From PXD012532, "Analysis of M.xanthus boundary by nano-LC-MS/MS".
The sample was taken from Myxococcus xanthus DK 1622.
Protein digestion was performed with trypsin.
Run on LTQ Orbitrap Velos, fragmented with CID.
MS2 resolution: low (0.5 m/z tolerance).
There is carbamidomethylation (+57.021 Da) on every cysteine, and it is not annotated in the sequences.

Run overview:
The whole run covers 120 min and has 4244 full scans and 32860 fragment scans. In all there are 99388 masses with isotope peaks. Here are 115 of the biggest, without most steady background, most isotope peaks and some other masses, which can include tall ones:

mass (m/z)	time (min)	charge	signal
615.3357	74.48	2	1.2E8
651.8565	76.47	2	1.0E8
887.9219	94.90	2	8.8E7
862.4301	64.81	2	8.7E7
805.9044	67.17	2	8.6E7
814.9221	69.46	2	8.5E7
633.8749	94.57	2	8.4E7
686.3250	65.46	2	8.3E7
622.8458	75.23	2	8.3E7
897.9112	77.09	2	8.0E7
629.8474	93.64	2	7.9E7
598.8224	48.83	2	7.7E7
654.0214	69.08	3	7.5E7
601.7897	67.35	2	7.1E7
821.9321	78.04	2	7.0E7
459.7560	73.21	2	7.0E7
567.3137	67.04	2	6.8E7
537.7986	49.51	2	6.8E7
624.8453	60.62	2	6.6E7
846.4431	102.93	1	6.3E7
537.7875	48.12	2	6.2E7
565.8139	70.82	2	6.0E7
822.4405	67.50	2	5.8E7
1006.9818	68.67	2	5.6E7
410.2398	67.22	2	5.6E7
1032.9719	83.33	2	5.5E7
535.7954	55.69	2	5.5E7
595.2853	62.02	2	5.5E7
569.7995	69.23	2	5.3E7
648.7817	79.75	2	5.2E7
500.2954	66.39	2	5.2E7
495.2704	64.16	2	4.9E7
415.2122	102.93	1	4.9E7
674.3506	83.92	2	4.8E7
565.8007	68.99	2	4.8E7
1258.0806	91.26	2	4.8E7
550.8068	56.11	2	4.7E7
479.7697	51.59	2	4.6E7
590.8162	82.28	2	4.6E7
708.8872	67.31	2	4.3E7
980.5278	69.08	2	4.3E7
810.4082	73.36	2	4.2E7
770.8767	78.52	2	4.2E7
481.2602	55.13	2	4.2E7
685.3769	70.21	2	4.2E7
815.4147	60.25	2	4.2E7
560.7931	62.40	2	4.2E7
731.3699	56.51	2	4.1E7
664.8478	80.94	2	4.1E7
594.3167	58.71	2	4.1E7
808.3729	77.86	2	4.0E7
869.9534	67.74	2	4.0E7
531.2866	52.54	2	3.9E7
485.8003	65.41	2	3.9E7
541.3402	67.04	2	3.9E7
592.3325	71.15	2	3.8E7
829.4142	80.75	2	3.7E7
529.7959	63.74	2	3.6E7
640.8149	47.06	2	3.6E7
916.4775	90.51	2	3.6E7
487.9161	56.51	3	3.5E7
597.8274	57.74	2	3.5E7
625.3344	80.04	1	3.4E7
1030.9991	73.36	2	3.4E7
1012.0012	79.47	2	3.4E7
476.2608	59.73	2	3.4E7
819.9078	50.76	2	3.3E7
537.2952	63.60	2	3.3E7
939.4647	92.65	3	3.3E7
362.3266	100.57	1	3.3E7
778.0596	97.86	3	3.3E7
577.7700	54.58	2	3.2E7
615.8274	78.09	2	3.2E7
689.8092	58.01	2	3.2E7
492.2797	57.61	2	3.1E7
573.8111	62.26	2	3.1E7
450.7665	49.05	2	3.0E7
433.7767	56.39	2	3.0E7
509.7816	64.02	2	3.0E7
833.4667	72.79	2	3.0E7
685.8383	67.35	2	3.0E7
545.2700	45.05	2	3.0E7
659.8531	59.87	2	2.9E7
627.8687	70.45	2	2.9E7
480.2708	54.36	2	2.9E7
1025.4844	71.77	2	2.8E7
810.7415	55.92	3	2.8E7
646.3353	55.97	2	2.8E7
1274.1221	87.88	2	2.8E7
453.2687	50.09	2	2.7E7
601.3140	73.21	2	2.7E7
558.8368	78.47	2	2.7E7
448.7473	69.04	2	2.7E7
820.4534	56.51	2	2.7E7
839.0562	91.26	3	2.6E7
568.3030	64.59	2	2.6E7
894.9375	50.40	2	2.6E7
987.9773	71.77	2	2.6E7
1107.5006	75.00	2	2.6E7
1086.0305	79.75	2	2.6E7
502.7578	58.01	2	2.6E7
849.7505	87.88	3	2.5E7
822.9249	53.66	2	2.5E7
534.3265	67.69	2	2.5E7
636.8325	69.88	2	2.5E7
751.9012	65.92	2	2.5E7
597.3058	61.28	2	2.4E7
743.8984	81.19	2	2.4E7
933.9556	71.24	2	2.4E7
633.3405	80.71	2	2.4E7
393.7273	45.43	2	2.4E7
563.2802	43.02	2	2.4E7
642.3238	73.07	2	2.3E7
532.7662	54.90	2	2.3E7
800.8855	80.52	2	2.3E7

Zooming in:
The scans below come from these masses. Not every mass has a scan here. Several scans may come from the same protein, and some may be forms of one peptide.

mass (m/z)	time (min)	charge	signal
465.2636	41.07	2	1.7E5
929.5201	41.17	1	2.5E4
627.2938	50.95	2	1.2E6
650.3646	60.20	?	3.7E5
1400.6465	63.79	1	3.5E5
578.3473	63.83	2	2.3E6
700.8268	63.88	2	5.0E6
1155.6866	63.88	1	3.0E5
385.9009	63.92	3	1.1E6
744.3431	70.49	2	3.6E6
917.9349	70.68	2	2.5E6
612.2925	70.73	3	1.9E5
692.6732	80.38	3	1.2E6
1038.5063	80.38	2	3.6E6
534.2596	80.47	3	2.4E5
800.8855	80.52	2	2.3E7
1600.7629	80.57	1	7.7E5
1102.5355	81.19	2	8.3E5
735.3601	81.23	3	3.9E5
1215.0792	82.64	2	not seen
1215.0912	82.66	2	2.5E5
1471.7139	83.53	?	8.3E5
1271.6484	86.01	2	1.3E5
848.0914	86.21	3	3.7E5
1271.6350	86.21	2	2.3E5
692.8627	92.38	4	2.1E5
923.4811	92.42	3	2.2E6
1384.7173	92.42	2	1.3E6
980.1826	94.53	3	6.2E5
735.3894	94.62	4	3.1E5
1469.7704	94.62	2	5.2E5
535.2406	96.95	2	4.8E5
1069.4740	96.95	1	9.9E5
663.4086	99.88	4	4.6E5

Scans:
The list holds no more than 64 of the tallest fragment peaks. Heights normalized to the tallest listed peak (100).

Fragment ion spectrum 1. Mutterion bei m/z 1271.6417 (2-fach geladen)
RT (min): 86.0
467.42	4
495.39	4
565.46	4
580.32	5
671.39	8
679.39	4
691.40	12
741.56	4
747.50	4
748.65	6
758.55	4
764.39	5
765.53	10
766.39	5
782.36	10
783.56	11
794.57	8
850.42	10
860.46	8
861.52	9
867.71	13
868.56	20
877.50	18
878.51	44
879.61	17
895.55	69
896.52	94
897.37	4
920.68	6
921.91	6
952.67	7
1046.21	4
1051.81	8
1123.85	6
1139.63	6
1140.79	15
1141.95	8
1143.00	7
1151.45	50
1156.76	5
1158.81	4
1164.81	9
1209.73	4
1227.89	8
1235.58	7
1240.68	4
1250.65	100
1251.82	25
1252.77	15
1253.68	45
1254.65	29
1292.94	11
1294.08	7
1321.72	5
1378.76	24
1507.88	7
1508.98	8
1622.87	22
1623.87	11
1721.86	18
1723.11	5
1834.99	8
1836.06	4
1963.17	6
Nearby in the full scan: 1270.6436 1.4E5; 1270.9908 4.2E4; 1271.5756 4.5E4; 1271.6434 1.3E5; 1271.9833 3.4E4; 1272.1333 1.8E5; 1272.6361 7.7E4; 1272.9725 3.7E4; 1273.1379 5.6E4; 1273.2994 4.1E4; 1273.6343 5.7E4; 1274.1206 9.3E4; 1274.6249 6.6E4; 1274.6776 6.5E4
Fragment matches:
952.67: y8
1250.65: y12
1321.72: y13 +A
1378.76: y14 +G
1507.88: y15 +E
1622.87: y16 +D
1721.86: y17 +V
861.52: y17 2+
1834.99: y18 +I
1151.45: y22 2+
467.42: b4
580.32: b5 +L
920.68: b8 +QIV
1164.81: b10 +DE
1292.94: b12 +GA
691.40: b6-NH3
1251.82: y12 isotope
1294.08: b12 isotope
1508.98: y15 isotope
1623.87: y16 isotope
1836.06: y18 isotope
Rank 1: LQPQLQIVDEGAPSGGPSSDMFLR (fairly confident)
From: Porin (MXAN_5855, Q1D031)

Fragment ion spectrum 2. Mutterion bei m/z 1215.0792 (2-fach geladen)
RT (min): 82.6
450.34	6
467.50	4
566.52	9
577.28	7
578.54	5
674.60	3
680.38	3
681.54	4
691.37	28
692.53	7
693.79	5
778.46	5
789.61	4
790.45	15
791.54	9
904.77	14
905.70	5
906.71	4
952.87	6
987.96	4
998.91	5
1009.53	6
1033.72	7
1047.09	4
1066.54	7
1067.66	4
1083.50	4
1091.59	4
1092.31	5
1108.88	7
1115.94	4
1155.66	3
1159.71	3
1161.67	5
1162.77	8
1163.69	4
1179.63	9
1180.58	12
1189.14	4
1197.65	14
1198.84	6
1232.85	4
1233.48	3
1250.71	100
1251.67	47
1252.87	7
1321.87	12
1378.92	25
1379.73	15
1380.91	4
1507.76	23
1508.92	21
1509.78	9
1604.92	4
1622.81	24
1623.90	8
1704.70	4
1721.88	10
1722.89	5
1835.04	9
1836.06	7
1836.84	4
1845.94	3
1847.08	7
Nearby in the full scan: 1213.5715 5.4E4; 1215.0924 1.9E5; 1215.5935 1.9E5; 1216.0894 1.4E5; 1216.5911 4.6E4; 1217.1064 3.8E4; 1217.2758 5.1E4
Against scan 1, this peptide measures about 113.12 Da lighter. Recurring here: scan 1's y12, y13, y14, y15, y16, y17 and y18. Moved by the same mass: that scan's b5 to 467.50 (b4 here), b12 to 1179.63 (b11 here).
Fragment matches:
566.52: y4
681.54: y5 +D
1009.53: y9
1066.54: y10 +G
1250.71: y12 +PS
1321.87: y13 +A
1378.92: y14 +G
1507.76: y15 +E
1622.81: y16 +D
1721.88: y17 +V
1835.04: y18 +I
467.50: b4
1179.63: b11
1604.92: y16-H2O
450.34: b4-NH3
578.54: b5-NH3
691.37: b6-NH3
789.61: b7-H2O
790.45: b7-NH3
904.77: b8-H2O
1033.72: b9-H2O
1091.59: b10-NH3
1161.67: b11-H2O
1162.77: b11-NH3
1845.94: b19-H2O
1847.08: b19-NH3
680.38: a6
692.53: b6-NH3 isotope
791.54: b7-NH3 isotope
1067.66: y10 isotope
1163.69: b11-NH3 isotope
1251.67: y12 isotope
1379.73: y14 isotope
1508.92: y15 isotope
1623.90: y16 isotope
1722.89: y17 isotope
Rank 1: QPQLQIVDEGAPSGGPSSDMFLR (fairly confident)
From: Porin (MXAN_5855, Q1D031)

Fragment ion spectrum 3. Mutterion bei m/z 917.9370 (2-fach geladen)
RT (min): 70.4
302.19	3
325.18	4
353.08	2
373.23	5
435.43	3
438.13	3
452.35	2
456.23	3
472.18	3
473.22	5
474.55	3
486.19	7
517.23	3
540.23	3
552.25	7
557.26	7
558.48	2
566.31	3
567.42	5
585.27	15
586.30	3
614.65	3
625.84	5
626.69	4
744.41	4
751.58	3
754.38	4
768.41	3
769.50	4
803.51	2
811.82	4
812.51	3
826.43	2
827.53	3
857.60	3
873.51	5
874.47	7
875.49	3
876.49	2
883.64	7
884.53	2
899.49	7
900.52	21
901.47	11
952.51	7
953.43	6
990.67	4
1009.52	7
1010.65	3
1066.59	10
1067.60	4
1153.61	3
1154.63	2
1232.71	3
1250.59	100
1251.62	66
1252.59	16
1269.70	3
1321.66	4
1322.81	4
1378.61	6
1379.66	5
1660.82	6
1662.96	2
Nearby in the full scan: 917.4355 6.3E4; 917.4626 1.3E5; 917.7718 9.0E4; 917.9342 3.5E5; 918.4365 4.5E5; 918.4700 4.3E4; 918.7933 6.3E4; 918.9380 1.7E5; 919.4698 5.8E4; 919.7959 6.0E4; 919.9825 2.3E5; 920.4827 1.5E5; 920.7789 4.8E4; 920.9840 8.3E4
Compared with scan 2, this peptide measures about 594.28 Da lighter. The peaks in common include that scan's y4, y9, y10, y12, y13 and y14. Moved by the same mass: that scan's b11 to 585.27 (b6 here).
Fragment matches:
435.43: y3 +FLR
566.31: y4 +M
768.41: y6 +SD
952.51: y8 +PS
1009.52: y9 +G
1066.59: y10 +G
1153.61: y11 +S
1250.59: y12 +P
625.84: y12 2+
1321.66: y13 +A
1378.61: y14 +G
754.38: y15 2+ +E
585.27: b6
769.50: b8 +PS
826.43: b9 +G
1269.70: b14
1660.82: b17 +MFL
1232.71: y12-H2O
567.42: b6-H2O
557.26: a6
586.30: b6 isotope
1010.65: y9 isotope
1251.62: y12 isotope
1322.81: y13 isotope
1379.66: y14 isotope
Rank 1: IVDEGAPSGGPSSDMFLR (confident)
From: Porin (MXAN_5855, Q1D031)

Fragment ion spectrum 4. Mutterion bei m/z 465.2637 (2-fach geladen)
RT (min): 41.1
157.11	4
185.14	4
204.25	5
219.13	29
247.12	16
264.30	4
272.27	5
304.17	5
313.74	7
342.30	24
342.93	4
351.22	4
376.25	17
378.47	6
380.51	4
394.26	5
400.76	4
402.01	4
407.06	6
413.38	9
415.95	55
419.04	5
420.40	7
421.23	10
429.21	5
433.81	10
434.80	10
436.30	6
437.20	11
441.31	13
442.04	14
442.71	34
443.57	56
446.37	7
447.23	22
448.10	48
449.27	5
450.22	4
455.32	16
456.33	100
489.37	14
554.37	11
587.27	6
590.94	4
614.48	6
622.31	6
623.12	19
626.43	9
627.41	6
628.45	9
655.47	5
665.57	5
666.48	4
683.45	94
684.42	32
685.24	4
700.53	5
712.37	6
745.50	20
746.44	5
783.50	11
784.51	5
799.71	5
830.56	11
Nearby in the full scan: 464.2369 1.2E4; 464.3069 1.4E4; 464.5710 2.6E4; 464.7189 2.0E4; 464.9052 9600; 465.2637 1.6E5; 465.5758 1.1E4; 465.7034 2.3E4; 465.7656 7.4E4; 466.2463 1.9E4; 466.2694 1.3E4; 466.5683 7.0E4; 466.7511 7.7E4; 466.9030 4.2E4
Fragment matches:
376.25: y3 +TQK
489.37: y4 +I
626.43: y5 +H
313.74: y5 2+
683.45: y6 +G
342.30: y6 2+
830.56: y7 +F
415.95: y7 2+
247.12: b2 +VF
304.17: b3 +G
441.31: b4 +H
554.37: b5 +I
655.47: b6 +T
783.50: b7 +Q
219.13: a2
456.33: parent-H2O 2+
684.42: y6 isotope
784.51: b7 isotope
Rank 1: VFGHITQK (confident)
From: Porin (MXAN_5855, Q1D031)

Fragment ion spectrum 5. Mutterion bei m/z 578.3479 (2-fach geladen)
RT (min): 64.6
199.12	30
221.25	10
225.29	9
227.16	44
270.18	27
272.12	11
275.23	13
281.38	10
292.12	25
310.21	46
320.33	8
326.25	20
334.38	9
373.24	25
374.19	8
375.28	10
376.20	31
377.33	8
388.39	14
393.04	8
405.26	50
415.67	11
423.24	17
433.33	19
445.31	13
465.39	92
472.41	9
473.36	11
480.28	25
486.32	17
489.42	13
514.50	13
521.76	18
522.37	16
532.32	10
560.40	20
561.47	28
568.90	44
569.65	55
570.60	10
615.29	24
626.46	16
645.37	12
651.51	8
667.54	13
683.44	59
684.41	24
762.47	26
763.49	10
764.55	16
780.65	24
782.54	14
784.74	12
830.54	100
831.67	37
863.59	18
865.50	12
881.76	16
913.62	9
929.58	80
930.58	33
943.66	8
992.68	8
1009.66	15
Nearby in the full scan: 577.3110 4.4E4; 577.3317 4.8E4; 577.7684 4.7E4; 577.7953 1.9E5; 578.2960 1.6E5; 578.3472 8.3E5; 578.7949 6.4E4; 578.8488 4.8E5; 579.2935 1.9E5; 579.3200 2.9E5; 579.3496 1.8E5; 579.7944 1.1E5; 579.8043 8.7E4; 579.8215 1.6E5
Relative to scan 4, the neutral mass is about 226.17 Da heavier. Recurring here: that scan's y3, y4, y5, y6 and y7. Moved by the same mass: scan 4's b2 to 473.36 (b4 here), b4 to 667.54 (b6 here), b5 to 780.65 (b7 here), b7 to 1009.66 (b9 here).
Fragment matches:
275.23: y2 +QK
376.20: y3 +T
489.42: y4 +I
626.46: y5 +H
683.44: y6 +G
830.54: y7 +F
929.58: y8 +V
465.39: y8 2+
227.16: b2 +LL
326.25: b3 +V
473.36: b4 +F
667.54: b6 +GH
780.65: b7 +I
1009.66: b9 +TQ
762.47: b7-H2O
863.59: b8-H2O
992.68: b9-NH3
199.12: a2
445.31: a4
569.65: parent-H2O 2+
377.33: y3 isotope
684.41: y6 isotope
763.49: b7-H2O isotope
831.67: y7 isotope
930.58: y8 isotope
Rank 1: LLVFGHITQK (confident)
From: Porin (MXAN_5855, Q1D031)

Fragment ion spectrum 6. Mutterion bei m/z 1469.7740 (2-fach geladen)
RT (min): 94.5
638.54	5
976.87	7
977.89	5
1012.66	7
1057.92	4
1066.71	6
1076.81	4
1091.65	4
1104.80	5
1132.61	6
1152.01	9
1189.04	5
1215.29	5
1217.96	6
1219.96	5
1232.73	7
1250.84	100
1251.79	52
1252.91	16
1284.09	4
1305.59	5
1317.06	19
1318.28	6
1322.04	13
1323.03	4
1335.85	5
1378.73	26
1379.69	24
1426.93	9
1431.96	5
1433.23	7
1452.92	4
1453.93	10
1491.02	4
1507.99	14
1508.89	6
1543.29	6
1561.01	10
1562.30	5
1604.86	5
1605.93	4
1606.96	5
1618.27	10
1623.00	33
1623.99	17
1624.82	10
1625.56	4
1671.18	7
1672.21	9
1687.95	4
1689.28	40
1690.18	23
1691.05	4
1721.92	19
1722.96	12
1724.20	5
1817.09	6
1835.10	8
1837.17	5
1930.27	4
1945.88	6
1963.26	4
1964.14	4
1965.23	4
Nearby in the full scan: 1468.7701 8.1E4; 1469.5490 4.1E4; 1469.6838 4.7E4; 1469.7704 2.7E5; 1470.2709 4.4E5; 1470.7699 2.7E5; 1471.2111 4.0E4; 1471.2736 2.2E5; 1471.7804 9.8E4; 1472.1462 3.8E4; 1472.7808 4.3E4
Relative to scan 1, the neutral mass is about 396.26 Da heavier. The peaks in common include that scan's y12, y13, y14, y15, y16, y17 and y18. Moved by the same mass: that scan's b5 to 976.87 (b9 here), b8 to 1317.06 (b12 here), b10 to 1561.01 (b14 here), b12 to 1689.28 (b16 here).
Fragment matches:
1066.71: y10
1250.84: y12 +PS
1322.04: y13 +A
1378.73: y14 +G
1507.99: y15 +E
1623.00: y16 +D
1721.92: y17 +V
1835.10: y18 +I
1963.26: y19 +Q
1215.29: y23 2+
638.54: b6
976.87: b9 +PQL
1104.80: b10 +Q
1217.96: b11 +I
1317.06: b12 +V
1431.96: b13 +D
1561.01: b14 +E
1618.27: b15 +G
1689.28: b16 +A
1930.27: b19 +PSG
1232.73: y12-H2O
1491.02: y15-NH3
1604.86: y16-H2O
1817.09: y18-H2O
1543.29: b14-H2O
1671.18: b16-H2O
1672.21: b16-NH3
1076.81: a10
977.89: b9 isotope
1251.79: y12 isotope
1323.03: y13 isotope
1379.69: y14 isotope
1508.89: y15 isotope
1623.99: y16 isotope
1690.18: b16 isotope
1722.96: y17 isotope
1964.14: y19 isotope
Rank 1: VAILLQPQLQIVDEGAPSGGPSSDMFLR (fairly confident)
From: Porin (MXAN_5855, Q1D031)

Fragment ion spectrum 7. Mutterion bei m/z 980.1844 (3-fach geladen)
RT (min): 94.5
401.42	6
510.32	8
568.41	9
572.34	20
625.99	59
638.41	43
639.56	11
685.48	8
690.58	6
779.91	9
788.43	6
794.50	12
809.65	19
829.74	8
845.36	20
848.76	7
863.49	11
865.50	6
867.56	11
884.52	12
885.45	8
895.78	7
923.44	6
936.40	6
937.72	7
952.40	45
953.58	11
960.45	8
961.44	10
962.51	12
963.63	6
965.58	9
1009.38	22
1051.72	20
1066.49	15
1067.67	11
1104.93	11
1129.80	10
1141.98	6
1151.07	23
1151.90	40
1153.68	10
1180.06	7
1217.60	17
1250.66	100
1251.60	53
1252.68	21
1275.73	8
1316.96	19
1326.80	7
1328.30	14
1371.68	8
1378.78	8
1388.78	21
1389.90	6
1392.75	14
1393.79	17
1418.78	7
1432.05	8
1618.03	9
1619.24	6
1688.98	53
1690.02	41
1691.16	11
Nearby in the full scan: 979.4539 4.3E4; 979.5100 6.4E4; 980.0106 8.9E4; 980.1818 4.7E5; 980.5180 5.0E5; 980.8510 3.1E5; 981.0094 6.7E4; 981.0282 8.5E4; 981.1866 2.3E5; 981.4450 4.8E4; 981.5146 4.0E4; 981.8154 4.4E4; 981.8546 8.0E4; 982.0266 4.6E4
Same neutral mass as scan 6, in a different charge state and at about the same time. The peaks in common include scan 6's b11, b12, b13, b15, b16, y10, y12 and y14.
Fragment matches:
952.40: y8
1009.38: y9 +G
1066.49: y10 +G
1153.68: y11 +S
1250.66: y12 +P
625.99: y12 2+
1378.78: y14 +GA
1151.07: y22 2+
1328.30: y25 2+ +LLQ
510.32: b5
638.41: b6 +Q
863.49: b8 +PQ
1217.60: b11 +LQI
1316.96: b12 +V
1432.05: b13 +D
1618.03: b15 +EG
809.65: b15 2+
1688.98: b16 +A
965.58: b19 2+ +PSG
1129.80: b23 2+
1141.98: y22-H2O 2+
884.52: b17-H2O 2+
845.36: b16 2+ or b8-H2O
639.56: b6 isotope
953.58: y8 isotope
1067.67: y10 isotope
1251.60: y12 isotope
1690.02: b16 isotope
Rank 1: VAILLQPQLQIVDEGAPSGGPSSDMFLR (confident)
From: Porin (MXAN_5855, Q1D031)

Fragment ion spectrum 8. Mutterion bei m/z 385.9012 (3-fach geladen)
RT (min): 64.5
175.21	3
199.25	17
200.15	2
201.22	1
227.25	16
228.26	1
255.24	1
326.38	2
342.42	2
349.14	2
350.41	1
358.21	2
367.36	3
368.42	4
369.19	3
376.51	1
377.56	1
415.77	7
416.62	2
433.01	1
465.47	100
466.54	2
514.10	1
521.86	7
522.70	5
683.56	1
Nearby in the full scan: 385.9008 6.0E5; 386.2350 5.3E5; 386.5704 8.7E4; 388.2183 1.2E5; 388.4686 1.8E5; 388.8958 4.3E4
Fragment matches:
342.42: y6 2+
415.77: y7 2+ +F
465.47: y8 2+ +V
521.86: y9 2+ +L
227.25: b2 +LL
199.25: a2
Rank 1: LLVFGHITQK (confident)
From: Porin (MXAN_5855, Q1D031)

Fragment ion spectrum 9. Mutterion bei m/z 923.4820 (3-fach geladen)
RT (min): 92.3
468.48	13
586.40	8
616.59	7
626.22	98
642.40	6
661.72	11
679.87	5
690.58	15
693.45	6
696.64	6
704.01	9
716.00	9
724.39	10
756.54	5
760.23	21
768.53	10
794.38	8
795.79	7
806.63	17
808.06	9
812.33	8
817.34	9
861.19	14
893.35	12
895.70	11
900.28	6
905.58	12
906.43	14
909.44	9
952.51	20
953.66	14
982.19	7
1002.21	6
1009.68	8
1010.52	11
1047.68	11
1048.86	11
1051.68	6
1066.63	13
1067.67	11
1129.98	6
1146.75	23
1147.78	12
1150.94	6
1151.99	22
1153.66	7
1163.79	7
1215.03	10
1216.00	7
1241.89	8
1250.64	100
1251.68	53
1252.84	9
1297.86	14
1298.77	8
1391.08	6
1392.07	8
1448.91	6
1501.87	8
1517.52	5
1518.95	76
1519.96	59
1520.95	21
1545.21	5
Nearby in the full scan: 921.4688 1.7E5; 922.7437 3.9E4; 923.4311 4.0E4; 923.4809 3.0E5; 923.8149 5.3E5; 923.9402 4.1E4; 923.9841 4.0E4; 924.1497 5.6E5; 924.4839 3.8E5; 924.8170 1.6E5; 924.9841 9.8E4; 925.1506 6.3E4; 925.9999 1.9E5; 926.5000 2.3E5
Against scan 7, the neutral mass is about 170.11 Da lighter. Recurring here: that scan's y8, y9, y10, y11, y12 and y12 2+. Shifted by that mass, divided by the ion's charge: that scan's b6 to 468.48 (b4 here), b8 to 693.45 (b6 here), b11 to 1047.68 (b9 here), b12 to 1146.75 (b10 here), b15 2+ to 724.39 (b13 2+ here).
Fragment matches:
768.53: y6
952.51: y8 +PS
1009.68: y9 +G
1066.63: y10 +G
1153.66: y11 +S
1250.64: y12 +P
626.22: y12 2+
661.72: y13 2+ +A
982.19: y19 2+
1215.03: y23 2+
468.48: b4
693.45: b6 +PQ
806.63: b7 +L
1047.68: b9 +QI
1146.75: b10 +V
724.39: b13 2+ +DEG
1518.95: b14 +A
760.23: b14 2+
1297.86: b25 2+
1501.87: b14-NH3
900.28: b18-H2O 2+
953.66: y8 isotope
1067.67: y10 isotope
1147.78: b10 isotope
1251.68: y12 isotope
1519.96: b14 isotope
Rank 1: ILLQPQLQIVDEGAPSGGPSSDMFLR (confident)
From: Porin (MXAN_5855, Q1D031)

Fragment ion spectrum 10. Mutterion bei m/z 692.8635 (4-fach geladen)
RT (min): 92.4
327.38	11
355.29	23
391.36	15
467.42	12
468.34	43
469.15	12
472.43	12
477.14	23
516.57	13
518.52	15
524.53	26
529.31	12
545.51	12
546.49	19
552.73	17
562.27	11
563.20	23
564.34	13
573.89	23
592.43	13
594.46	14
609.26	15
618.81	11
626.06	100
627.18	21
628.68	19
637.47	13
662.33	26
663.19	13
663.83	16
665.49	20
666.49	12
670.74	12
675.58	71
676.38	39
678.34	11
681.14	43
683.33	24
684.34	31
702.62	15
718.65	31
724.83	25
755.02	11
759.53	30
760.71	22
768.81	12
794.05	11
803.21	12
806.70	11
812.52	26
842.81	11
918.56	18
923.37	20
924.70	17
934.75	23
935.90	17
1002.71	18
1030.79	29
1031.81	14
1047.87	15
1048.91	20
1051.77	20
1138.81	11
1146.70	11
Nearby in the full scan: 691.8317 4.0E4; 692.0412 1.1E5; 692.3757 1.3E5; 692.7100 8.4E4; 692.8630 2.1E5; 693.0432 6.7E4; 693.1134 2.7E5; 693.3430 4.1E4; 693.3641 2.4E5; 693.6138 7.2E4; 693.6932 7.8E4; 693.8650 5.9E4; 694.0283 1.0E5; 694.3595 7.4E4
Same neutral mass as scan 9, at another charge and at about the same time. The peaks in common include scan 9's b4, b7, b10 and y12 2+.
Fragment matches:
681.14: y5
626.06: y12 2+
468.34: b4
806.70: b7 +PQL
1146.70: b10 +QIV
675.58: b6-H2O
469.15: b4 isotope
Rank 1: ILLQPQLQIVDEGAPSGGPSSDMFLR (fairly confident)
From: Porin (MXAN_5855, Q1D031)

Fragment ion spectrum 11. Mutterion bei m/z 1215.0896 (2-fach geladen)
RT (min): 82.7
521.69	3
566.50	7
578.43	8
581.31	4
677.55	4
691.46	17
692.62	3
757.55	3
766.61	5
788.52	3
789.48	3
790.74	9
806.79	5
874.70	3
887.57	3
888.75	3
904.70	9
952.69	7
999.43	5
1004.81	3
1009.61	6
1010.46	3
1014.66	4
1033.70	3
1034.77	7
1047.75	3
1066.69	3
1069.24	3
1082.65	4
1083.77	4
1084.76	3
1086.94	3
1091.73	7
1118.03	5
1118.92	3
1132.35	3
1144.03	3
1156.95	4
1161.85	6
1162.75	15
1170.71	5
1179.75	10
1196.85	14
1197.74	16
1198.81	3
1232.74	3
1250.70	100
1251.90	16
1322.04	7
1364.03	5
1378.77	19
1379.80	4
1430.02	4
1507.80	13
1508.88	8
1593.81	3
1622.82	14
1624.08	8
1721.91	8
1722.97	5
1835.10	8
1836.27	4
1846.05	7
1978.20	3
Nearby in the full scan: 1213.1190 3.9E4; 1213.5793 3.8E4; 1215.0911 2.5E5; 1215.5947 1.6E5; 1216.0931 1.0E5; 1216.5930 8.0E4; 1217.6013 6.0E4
The same precursor as scan 2 and at about the same time. The peaks in common include that scan's y9, y10, y12, y14, y15, y16, y17 and y18.
Fragment matches:
566.50: y4
952.69: y8
1009.61: y9 +G
1066.69: y10 +G
1250.70: y12 +PS
1378.77: y14 +GA
1507.80: y15 +E
1622.82: y16 +D
1721.91: y17 +V
1835.10: y18 +I
1179.75: b11
1232.74: y12-H2O
578.43: b5-NH3
691.46: b6-NH3
790.74: b7-NH3
904.70: b8-H2O
1033.70: b9-H2O
1034.77: b9-NH3
1091.73: b10-NH3
1161.85: b11-H2O
1162.75: b11-NH3
1846.05: b19-H2O
692.62: b6-NH3 isotope
1010.46: y9 isotope
1379.80: y14 isotope
1508.88: y15 isotope
1722.97: y17 isotope
1836.27: y18 isotope
Rank 1: QPQLQIVDEGAPSGGPSSDMFLR (confident)
From: Porin (MXAN_5855, Q1D031)

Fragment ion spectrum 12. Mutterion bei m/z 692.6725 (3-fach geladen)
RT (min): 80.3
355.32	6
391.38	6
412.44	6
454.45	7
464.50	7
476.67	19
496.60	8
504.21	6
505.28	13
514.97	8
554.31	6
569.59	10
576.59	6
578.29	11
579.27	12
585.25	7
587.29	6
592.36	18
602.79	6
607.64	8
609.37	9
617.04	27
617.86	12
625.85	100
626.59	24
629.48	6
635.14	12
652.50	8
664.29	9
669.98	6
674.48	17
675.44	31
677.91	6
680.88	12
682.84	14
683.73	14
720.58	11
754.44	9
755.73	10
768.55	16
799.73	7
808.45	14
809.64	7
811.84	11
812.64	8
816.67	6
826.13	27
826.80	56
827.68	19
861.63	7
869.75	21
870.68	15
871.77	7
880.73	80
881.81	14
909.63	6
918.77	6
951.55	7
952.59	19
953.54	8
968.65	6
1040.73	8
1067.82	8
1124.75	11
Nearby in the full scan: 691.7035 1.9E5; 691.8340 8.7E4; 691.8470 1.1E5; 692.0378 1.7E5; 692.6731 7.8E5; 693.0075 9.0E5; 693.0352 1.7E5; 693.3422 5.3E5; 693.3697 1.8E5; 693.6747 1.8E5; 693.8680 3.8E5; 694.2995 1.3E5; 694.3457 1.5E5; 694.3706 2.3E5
Compared with scan 3, this peptide measures about 241.14 Da heavier. Shared peaks include that scan's y6, y8, y12 2+ and y15 2+. Moved by the same mass: that scan's b6 to 826.80 (b8 here), b9 to 1067.82 (b11 here).
Fragment matches:
768.55: y6
952.59: y8 +PS
625.85: y12 2+
754.44: y15 2+ +EGA
811.84: y16 2+ +D
861.63: y17 2+ +V
355.32: b3 +LQI
454.45: b4 +V
569.59: b5 +D
826.80: b8 +EGA
1067.82: b11 +PSG
1124.75: b12 +G
951.55: b19 2+
617.04: y12-H2O 2+
808.45: b8-H2O
809.64: b8-H2O isotope
827.68: b8 isotope
953.54: y8 isotope
Rank 1: LQIVDEGAPSGGPSSDMFLR (fairly confident)
From: Porin (MXAN_5855, Q1D031)

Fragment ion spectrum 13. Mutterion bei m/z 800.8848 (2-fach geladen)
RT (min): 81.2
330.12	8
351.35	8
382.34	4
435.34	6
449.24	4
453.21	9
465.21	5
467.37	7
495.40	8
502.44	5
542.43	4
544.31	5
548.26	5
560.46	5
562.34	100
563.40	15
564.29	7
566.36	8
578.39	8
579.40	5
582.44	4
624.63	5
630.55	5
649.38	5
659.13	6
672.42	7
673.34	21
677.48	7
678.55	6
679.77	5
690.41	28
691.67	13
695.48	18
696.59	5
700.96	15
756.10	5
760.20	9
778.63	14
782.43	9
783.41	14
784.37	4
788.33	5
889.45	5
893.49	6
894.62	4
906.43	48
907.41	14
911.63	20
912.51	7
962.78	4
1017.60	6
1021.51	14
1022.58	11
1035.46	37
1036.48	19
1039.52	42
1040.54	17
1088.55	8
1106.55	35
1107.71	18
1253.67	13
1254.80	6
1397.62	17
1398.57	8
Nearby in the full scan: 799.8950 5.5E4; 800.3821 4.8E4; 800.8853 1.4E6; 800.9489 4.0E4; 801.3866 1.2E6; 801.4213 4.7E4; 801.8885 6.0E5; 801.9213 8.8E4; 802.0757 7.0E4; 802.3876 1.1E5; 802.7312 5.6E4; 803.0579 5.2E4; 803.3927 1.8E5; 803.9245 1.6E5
Fragment matches:
351.35: y3 +FGK
465.21: y4 +N
562.34: y5 +P
690.41: y6 +Q
906.43: y8 +TD
1035.46: y9 +E
1106.55: y10 +A
1253.67: y11 +F
700.96: y12 2+ +F
495.40: b4
566.36: b5 +A
695.48: b6 +E
1039.52: b9 +TDQ
1397.62: b12 +PNF
544.31: y5-H2O
672.42: y6-H2O
673.34: y6-NH3
788.33: y7-NH3
889.45: y8-NH3
1017.60: y9-H2O
1088.55: y10-H2O
548.26: b5-H2O
677.48: b6-H2O
893.49: b8-H2O
1021.51: b9-H2O
467.37: a4
563.40: y5 isotope
696.59: b6 isotope
894.62: b8-H2O isotope
907.41: y8 isotope
1022.58: b9-H2O isotope
1036.48: y9 isotope
1040.54: b9 isotope
1107.71: y10 isotope
1254.80: y11 isotope
1398.57: b12 isotope
Rank 1: LSFFAETDQPNFGK (confident)
From: Porin (MXAN_5855, Q1D031)

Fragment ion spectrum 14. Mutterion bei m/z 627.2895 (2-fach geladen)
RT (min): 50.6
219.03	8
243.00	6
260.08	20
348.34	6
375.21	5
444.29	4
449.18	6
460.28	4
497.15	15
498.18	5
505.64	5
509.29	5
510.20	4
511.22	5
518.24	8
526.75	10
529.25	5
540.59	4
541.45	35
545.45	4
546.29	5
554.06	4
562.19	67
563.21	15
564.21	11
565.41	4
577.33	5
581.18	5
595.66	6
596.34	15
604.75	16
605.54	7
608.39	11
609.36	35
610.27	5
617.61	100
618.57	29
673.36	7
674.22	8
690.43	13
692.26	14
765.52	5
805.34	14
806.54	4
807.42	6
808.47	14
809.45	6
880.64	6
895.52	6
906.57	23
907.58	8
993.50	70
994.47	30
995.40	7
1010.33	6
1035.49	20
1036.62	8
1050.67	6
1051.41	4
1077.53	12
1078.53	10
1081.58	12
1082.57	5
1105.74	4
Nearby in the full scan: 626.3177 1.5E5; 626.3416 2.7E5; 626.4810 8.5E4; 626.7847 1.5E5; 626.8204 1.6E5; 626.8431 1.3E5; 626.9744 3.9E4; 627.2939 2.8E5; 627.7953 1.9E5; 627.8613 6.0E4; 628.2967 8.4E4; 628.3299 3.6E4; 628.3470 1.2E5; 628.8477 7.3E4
Against scan 13, this peptide measures about 347.19 Da lighter. Shared peaks include that scan's y5, y6, y8 and y9. Shifted by that mass: scan 13's b5 to 219.03 (b2 here), b9 to 692.26 (b6 here).
Fragment matches:
562.19: y5
690.43: y6 +Q
805.34: y7 +D
906.57: y8 +T
1035.49: y9 +E
518.24: y9 2+
219.03: b2 +FA
449.18: b4 +ET
692.26: b6 +DQ
673.36: y6-NH3
546.29: b5-H2O
674.22: b6-H2O
563.21: y5 isotope
907.58: y8 isotope
1036.62: y9 isotope
Rank 1: FAETDQPNFGK (confident)
From: Porin (MXAN_5855, Q1D031)

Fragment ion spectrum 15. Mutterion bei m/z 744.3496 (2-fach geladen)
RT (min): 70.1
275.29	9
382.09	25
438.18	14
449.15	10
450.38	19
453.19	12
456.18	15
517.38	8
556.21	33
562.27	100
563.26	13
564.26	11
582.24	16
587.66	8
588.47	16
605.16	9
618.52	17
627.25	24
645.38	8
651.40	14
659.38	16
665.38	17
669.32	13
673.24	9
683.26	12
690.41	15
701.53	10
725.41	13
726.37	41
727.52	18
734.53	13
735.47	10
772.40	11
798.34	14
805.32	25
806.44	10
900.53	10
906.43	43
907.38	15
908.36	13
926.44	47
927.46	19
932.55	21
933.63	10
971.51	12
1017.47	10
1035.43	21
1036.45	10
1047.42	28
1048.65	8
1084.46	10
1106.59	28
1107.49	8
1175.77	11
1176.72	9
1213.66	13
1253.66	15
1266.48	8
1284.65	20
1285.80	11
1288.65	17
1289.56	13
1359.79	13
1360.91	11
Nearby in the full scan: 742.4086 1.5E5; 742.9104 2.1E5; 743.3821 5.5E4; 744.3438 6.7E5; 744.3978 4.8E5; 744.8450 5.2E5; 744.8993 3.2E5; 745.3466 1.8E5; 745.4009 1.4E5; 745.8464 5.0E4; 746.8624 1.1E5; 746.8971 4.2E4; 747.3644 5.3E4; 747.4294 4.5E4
Compared with scan 13, the neutral mass is about 113.07 Da lighter. Recurring here: that scan's y5, y6, y8, y9, y10 and y11. Shifted by that mass: scan 13's b4 to 382.09 (b3 here), b5 to 453.19 (b4 here), b6 to 582.24 (b5 here), b9 to 926.44 (b8 here), b12 to 1284.65 (b11 here).
Fragment matches:
562.27: y5
690.41: y6 +Q
805.32: y7 +D
906.43: y8 +T
1035.43: y9 +E
1106.59: y10 +A
1253.66: y11 +F
627.25: y11 2+
382.09: b3 +SFF
453.19: b4 +A
582.24: b5 +E
683.26: b6 +T
798.34: b7 +D
926.44: b8 +Q
1284.65: b11 +PNF
1017.47: y9-H2O
665.38: b6-H2O
1266.48: b11-H2O
563.26: y5 isotope
806.44: y7 isotope
907.38: y8 isotope
927.46: b8 isotope
1036.45: y9 isotope
1107.49: y10 isotope
1285.80: b11 isotope
Rank 1: SFFAETDQPNFGK (confident)
From: Porin (MXAN_5855, Q1D031)

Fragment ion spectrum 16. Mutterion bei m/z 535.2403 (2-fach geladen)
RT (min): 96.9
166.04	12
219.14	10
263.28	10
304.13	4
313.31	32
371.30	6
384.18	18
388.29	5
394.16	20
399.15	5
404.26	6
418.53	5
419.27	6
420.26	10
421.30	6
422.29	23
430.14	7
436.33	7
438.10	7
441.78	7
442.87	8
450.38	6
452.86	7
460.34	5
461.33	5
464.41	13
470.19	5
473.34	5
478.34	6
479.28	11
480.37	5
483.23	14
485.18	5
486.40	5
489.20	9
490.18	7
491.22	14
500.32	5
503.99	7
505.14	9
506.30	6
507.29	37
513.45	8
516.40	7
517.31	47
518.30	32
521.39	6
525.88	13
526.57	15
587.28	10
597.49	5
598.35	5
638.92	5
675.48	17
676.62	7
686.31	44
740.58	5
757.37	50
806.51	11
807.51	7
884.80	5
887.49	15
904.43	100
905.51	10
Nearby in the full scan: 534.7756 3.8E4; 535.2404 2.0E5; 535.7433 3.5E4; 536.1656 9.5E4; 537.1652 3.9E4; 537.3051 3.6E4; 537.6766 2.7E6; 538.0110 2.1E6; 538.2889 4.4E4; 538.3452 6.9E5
Fragment matches:
166.04: y1 +F
313.31: y2 +F
384.18: y3 +A
483.23: y4 +V
473.34: b4
587.28: b5 +N
686.31: b6 +V
757.37: b7 +A
904.43: b8 +F
887.49: b8-NH3
526.57: parent-H2O 2+
905.51: b8 isotope
Rank 1: NGDWNVAFF (confident)
From: Porin (MXAN_5855, Q1D031)

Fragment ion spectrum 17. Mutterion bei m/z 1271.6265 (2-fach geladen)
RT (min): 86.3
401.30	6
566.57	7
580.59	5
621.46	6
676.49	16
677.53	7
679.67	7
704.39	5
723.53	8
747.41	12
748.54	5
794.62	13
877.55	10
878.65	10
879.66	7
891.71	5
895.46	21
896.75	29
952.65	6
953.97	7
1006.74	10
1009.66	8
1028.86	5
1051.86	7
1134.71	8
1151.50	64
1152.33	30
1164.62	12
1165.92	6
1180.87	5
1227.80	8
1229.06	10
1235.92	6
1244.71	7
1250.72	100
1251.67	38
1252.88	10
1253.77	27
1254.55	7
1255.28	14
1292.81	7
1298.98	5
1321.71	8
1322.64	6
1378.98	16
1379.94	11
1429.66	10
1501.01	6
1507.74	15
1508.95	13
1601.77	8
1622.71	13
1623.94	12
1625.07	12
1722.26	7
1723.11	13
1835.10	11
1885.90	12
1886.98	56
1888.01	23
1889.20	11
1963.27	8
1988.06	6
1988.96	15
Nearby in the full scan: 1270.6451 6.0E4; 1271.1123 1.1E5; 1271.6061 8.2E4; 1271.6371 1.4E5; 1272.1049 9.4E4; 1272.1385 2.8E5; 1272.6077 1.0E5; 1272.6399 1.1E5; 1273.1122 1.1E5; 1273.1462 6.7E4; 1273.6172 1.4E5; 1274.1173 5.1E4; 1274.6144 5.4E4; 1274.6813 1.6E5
Same precursor as scan 1 and at about the same time. Shared peaks include scan 1's y8, y12, y13, y14, y15, y16, y18 and y22 2+.
Fragment matches:
566.57: y4
952.65: y8
1009.66: y9 +G
1250.72: y12 +PSG
1321.71: y13 +A
1378.98: y14 +G
1507.74: y15 +E
1622.71: y16 +D
1835.10: y18 +IV
1151.50: y22 2+
580.59: b5
1164.62: b10
1292.81: b12 +GA
1251.67: y12 isotope
1322.64: y13 isotope
1379.94: y14 isotope
Rank 1: LQPQLQIVDEGAPSGGPSSDMFLR (confident)
From: Porin (MXAN_5855, Q1D031)

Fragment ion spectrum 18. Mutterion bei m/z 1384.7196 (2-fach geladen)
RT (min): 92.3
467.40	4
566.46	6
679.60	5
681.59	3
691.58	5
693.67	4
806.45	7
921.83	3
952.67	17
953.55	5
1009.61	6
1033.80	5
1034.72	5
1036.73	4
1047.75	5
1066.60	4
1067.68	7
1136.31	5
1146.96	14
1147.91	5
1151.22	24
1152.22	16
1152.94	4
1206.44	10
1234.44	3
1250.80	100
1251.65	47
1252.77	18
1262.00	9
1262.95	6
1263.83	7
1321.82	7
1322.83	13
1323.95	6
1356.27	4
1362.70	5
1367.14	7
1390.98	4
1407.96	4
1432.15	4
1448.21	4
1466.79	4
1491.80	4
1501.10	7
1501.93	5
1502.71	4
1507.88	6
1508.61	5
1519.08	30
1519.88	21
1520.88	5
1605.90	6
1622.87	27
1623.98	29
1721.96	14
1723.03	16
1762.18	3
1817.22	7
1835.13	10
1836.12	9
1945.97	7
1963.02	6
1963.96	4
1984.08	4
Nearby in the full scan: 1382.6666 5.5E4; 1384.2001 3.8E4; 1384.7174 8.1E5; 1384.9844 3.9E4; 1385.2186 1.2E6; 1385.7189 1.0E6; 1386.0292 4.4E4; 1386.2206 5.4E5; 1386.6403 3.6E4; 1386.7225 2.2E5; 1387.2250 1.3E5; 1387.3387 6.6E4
The same neutral mass as scan 9, in a different charge state and at about the same time. The peaks in common include that scan's b6, b9, b10, b14, y8, y9, y10 and y12.
Fragment matches:
566.46: y4
681.59: y5 +D
952.67: y8 +PSS
1009.61: y9 +G
1066.60: y10 +G
1250.80: y12 +PS
1321.82: y13 +A
1507.88: y15 +EG
1622.87: y16 +D
1721.96: y17 +V
1835.13: y18 +I
1963.02: y19 +Q
1151.22: y22 2+ +PQL
693.67: b6
1047.75: b9 +LQI
1146.96: b10 +V
1262.00: b11 +D
1390.98: b12 +E
1519.08: b14 +GA
1817.22: b18
1605.90: y16-NH3
1206.44: y23-H2O 2+
1501.10: b14-H2O
953.55: y8 isotope
1147.91: b10 isotope
1251.65: y12 isotope
1262.95: b11 isotope
1519.88: b14 isotope
1623.98: y16 isotope
1723.03: y17 isotope
1836.12: y18 isotope
1963.96: y19 isotope
Rank 1: ILLQPQLQIVDEGAPSGGPSSDMFLR (confident)
From: Porin (MXAN_5855, Q1D031)

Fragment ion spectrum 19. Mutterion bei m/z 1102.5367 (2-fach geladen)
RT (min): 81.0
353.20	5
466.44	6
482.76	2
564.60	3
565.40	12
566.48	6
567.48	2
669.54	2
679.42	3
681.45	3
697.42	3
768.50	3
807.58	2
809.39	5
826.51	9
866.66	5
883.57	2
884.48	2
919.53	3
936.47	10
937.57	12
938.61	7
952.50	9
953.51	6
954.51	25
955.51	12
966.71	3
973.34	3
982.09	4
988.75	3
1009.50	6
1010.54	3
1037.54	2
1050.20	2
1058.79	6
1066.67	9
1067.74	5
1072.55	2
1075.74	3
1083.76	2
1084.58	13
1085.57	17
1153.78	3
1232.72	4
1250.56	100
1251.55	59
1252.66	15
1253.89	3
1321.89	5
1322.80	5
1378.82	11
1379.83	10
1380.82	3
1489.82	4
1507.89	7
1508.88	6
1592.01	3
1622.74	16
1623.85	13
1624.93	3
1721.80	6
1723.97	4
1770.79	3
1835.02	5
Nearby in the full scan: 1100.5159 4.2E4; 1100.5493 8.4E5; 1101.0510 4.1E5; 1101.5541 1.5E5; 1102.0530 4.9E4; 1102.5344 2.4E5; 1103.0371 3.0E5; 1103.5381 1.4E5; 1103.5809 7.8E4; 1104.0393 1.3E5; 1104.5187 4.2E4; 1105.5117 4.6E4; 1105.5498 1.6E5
Compared with scan 12, this peptide measures about 128.06 Da heavier. Recurring here: that scan's y6 and y8. Moved by the same mass: that scan's b5 to 697.42 (b6 here), b8 to 954.51 (b9 here), b12 to 1252.66 (b13 here).
Fragment matches:
681.45: y5
768.50: y6 +S
952.50: y8 +PS
1009.50: y9 +G
1066.67: y10 +G
1250.56: y12 +PS
1378.82: y14 +GA
1622.74: y16 +DE
1721.80: y17 +V
1835.02: y18 +I
982.09: y19 2+ +Q
697.42: b6
826.51: b7 +E
883.57: b8 +G
954.51: b9 +A
1252.66: b13
1232.72: y12-H2O
1489.82: y15-H2O
353.20: b3-NH3
466.44: b4-NH3
565.40: b5-NH3
679.42: b6-H2O
809.39: b7-NH3
936.47: b9-H2O
937.57: b9-NH3
669.54: a6
938.61: b9-NH3 isotope
953.51: y8 isotope
955.51: b9 isotope
1010.54: y9 isotope
1067.74: y10 isotope
1251.55: y12 isotope
1379.83: y14 isotope
1623.85: y16 isotope
Rank 1: QLQIVDEGAPSGGPSSDMFLR (confident)
From: Porin (MXAN_5855, Q1D031)

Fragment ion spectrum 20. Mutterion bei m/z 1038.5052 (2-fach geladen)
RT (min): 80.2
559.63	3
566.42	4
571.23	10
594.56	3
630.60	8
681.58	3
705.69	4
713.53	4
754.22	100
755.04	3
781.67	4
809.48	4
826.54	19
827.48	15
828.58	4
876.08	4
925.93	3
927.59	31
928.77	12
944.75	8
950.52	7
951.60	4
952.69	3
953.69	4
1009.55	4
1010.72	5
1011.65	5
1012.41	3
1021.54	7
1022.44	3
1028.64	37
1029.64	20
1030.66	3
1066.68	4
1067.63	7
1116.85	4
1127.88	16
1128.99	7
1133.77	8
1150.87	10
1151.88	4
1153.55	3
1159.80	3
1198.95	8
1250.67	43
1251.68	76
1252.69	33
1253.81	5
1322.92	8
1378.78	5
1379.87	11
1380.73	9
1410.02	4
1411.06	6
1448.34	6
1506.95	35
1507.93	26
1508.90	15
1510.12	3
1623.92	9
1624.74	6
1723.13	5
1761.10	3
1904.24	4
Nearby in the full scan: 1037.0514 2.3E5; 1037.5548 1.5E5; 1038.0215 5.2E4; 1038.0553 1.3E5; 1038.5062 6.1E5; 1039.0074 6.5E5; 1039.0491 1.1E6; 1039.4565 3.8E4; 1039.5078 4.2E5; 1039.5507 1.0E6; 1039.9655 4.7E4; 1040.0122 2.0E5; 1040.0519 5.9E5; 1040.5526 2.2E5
The same neutral mass as scan 12, in a different charge state and at about the same time. Shared peaks include that scan's b8, b11 and y15 2+.
Fragment matches:
566.42: y4
1009.55: y9
1066.68: y10 +G
1153.55: y11 +S
1250.67: y12 +P
754.22: y15 2+ +EGA
826.54: b8
1010.72: b10 +PS
1067.63: b11 +G
809.48: b8-NH3
1623.92: b17-H2O
Rank 1: LQIVDEGAPSGGPSSDMFLR (confident)
From: Porin (MXAN_5855, Q1D031)

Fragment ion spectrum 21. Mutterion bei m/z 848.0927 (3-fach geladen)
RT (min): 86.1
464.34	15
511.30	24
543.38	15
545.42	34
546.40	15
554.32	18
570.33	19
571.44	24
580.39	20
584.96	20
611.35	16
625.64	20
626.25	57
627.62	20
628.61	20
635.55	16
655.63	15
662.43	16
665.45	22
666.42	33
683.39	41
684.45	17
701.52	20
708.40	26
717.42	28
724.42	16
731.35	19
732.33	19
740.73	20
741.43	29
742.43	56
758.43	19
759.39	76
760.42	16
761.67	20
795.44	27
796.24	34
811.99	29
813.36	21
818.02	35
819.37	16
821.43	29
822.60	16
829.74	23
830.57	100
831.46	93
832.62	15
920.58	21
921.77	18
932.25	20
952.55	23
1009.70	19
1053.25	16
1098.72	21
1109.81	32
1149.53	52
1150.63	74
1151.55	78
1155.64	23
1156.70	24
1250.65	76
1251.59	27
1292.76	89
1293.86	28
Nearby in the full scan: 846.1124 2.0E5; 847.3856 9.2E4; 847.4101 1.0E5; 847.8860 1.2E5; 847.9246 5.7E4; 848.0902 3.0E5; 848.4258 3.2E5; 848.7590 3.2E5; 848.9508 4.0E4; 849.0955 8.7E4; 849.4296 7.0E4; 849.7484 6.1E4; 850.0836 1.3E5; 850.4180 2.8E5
Same neutral mass as scan 1, at another charge and at about the same time. Shared peaks include scan 1's b5, b8, b12, y8, y12 and y22 2+.
Fragment matches:
952.55: y8
1250.65: y12
626.25: y12 2+
811.99: y16 2+
1151.55: y22 2+
580.39: b5
708.40: b6 +Q
821.43: b7 +I
920.58: b8 +V
1292.76: b12
796.24: b16 2+
822.60: b7 isotope
1251.59: y12 isotope
1293.86: b12 isotope
Rank 1: LQPQLQIVDEGAPSGGPSSDMFLR (fairly confident)
From: Porin (MXAN_5855, Q1D031)

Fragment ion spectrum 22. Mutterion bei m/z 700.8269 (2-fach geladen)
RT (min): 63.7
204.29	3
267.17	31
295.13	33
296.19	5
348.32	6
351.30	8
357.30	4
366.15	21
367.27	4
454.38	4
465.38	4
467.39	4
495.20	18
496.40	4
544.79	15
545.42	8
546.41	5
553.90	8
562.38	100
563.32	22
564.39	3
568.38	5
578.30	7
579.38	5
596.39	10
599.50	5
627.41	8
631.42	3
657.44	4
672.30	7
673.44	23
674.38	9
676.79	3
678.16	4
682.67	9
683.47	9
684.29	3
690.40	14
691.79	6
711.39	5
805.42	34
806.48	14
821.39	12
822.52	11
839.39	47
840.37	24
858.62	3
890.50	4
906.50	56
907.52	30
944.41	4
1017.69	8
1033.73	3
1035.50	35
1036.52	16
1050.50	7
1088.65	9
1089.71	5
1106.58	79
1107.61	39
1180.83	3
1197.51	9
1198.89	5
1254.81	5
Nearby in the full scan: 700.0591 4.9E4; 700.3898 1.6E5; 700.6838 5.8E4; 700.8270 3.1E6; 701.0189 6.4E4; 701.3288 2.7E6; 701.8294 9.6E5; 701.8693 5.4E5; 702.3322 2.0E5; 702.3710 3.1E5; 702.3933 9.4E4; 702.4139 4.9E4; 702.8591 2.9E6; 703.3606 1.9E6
Compared with scan 15, this peptide measures about 87.05 Da lighter. Recurring here: that scan's y5, y6, y7, y8, y9, y10 and y11 2+. Shifted by that mass: that scan's b3 to 295.13 (b2 here), b4 to 366.15 (b3 here), b5 to 495.20 (b4 here), b6 to 596.39 (b5 here), b7 to 711.39 (b6 here).
Fragment matches:
204.29: y2 +GK
351.30: y3 +F
465.38: y4 +N
562.38: y5 +P
690.40: y6 +Q
805.42: y7 +D
906.50: y8 +T
1035.50: y9 +E
1106.58: y10 +A
553.90: y10 2+
627.41: y11 2+ +F
295.13: b2 +FF
366.15: b3 +A
495.20: b4 +E
596.39: b5 +T
711.39: b6 +D
839.39: b7 +Q
1050.50: b9 +PN
1197.51: b10 +F
673.44: y6-NH3
544.79: y10-H2O 2+
348.32: b3-H2O
578.30: b5-H2O
821.39: b7-H2O
267.17: a2
467.39: a4
568.38: a5
367.27: b3 isotope
496.40: b4 isotope
563.32: y5 isotope
674.38: y6-NH3 isotope
806.48: y7 isotope
840.37: b7 isotope
907.52: y8 isotope
1036.52: y9 isotope
1107.61: y10 isotope
Rank 1: FFAETDQPNFGK (confident)
From: Porin (MXAN_5855, Q1D031)

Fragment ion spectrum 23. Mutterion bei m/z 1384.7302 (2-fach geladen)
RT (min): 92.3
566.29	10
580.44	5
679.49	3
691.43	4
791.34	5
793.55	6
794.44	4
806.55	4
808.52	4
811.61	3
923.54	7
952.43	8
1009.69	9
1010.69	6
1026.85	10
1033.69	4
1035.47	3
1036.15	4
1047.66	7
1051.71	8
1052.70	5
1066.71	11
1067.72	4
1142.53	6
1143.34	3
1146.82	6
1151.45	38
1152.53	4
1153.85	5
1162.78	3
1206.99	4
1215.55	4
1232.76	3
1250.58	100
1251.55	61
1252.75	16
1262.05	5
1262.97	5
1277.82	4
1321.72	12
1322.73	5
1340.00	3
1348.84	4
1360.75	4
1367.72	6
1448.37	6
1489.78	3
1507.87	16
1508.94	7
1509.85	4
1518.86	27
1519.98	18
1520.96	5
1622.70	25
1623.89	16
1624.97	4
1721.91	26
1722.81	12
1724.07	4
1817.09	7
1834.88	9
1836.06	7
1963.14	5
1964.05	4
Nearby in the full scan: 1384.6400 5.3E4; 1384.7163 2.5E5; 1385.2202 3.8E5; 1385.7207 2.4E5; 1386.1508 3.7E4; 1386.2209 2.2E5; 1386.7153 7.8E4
The same precursor as scan 18 and at about the same time. Shared peaks include that scan's y12, y13, y15, y16, y17, y18, y19 and y22 2+.
Fragment matches:
566.29: y4
952.43: y8
1009.69: y9 +G
1066.71: y10 +G
1250.58: y12 +PS
1321.72: y13 +A
1507.87: y15 +EG
1622.70: y16 +D
1721.91: y17 +V
1834.88: y18 +I
1963.14: y19 +Q
1151.45: y22 2+ +PQL
806.55: b7
1047.66: b9 +QI
1146.82: b10 +V
1518.86: b14
1817.09: b18
1232.76: y12-H2O
1360.75: y14-H2O
1489.78: y15-H2O
1010.69: y9 isotope
1067.72: y10 isotope
1251.55: y12 isotope
1322.73: y13 isotope
1508.94: y15 isotope
1519.98: b14 isotope
1623.89: y16 isotope
1722.81: y17 isotope
1836.06: y18 isotope
1964.05: y19 isotope
Rank 1: ILLQPQLQIVDEGAPSGGPSSDMFLR (confident)
From: Porin (MXAN_5855, Q1D031)

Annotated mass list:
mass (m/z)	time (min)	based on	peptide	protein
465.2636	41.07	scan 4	VFGHITQK	Porin (Q1D031)
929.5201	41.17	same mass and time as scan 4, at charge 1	VFGHITQK	Porin (Q1D031)
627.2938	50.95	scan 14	FAETDQPNFGK	Porin (Q1D031)
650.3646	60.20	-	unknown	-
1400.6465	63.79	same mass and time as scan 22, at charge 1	FFAETDQPNFGK	Porin (Q1D031)
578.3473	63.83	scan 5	LLVFGHITQK	Porin (Q1D031)
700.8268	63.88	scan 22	FFAETDQPNFGK	Porin (Q1D031)
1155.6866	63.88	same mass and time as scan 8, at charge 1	LLVFGHITQK	Porin (Q1D031)
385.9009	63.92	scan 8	LLVFGHITQK	Porin (Q1D031)
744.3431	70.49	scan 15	SFFAETDQPNFGK	Porin (Q1D031)
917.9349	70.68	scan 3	IVDEGAPSGGPSSDMFLR	Porin (Q1D031)
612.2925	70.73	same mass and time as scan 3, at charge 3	IVDEGAPSGGPSSDMFLR	Porin (Q1D031)
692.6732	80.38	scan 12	LQIVDEGAPSGGPSSDMFLR	Porin (Q1D031)
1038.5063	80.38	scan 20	LQIVDEGAPSGGPSSDMFLR	Porin (Q1D031)
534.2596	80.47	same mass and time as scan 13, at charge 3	LSFFAETDQPNFGK	Porin (Q1D031)
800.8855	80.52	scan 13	LSFFAETDQPNFGK	Porin (Q1D031)
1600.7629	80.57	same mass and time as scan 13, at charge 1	LSFFAETDQPNFGK	Porin (Q1D031)
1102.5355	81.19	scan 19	QLQIVDEGAPSGGPSSDMFLR	Porin (Q1D031)
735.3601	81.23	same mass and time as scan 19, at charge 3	QLQIVDEGAPSGGPSSDMFLR	Porin (Q1D031)
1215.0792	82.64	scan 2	QPQLQIVDEGAPSGGPSSDMFLR	Porin (Q1D031)
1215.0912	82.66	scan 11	QPQLQIVDEGAPSGGPSSDMFLR	Porin (Q1D031)
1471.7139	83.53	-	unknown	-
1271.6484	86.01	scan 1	LQPQLQIVDEGAPSGGPSSDMFLR	Porin (Q1D031)
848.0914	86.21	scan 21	LQPQLQIVDEGAPSGGPSSDMFLR	Porin (Q1D031)
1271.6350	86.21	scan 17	LQPQLQIVDEGAPSGGPSSDMFLR	Porin (Q1D031)
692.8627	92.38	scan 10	ILLQPQLQIVDEGAPSGGPSSDMFLR	Porin (Q1D031)
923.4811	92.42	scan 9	ILLQPQLQIVDEGAPSGGPSSDMFLR	Porin (Q1D031)
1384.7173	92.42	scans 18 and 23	ILLQPQLQIVDEGAPSGGPSSDMFLR	Porin (Q1D031)
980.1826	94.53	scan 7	VAILLQPQLQIVDEGAPSGGPSSDMFLR	Porin (Q1D031)
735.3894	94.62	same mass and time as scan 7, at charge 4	VAILLQPQLQIVDEGAPSGGPSSDMFLR	Porin (Q1D031)
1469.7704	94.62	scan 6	VAILLQPQLQIVDEGAPSGGPSSDMFLR	Porin (Q1D031)
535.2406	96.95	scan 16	NGDWNVAFF	Porin (Q1D031)
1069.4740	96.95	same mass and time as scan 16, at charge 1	NGDWNVAFF	Porin (Q1D031)
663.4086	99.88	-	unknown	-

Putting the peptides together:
- Scans 1, 2, 3, 4, 5, 6, 7, 8, 9, 10, 11, 12, 13, 14, 15, 16, 17, 18, 19, 20, 21, 22 and 23: 14 peptides of Porin (MXAN_5855, Q1D031). These scans cover residues 56-83 and 87-119 of its 385 residues.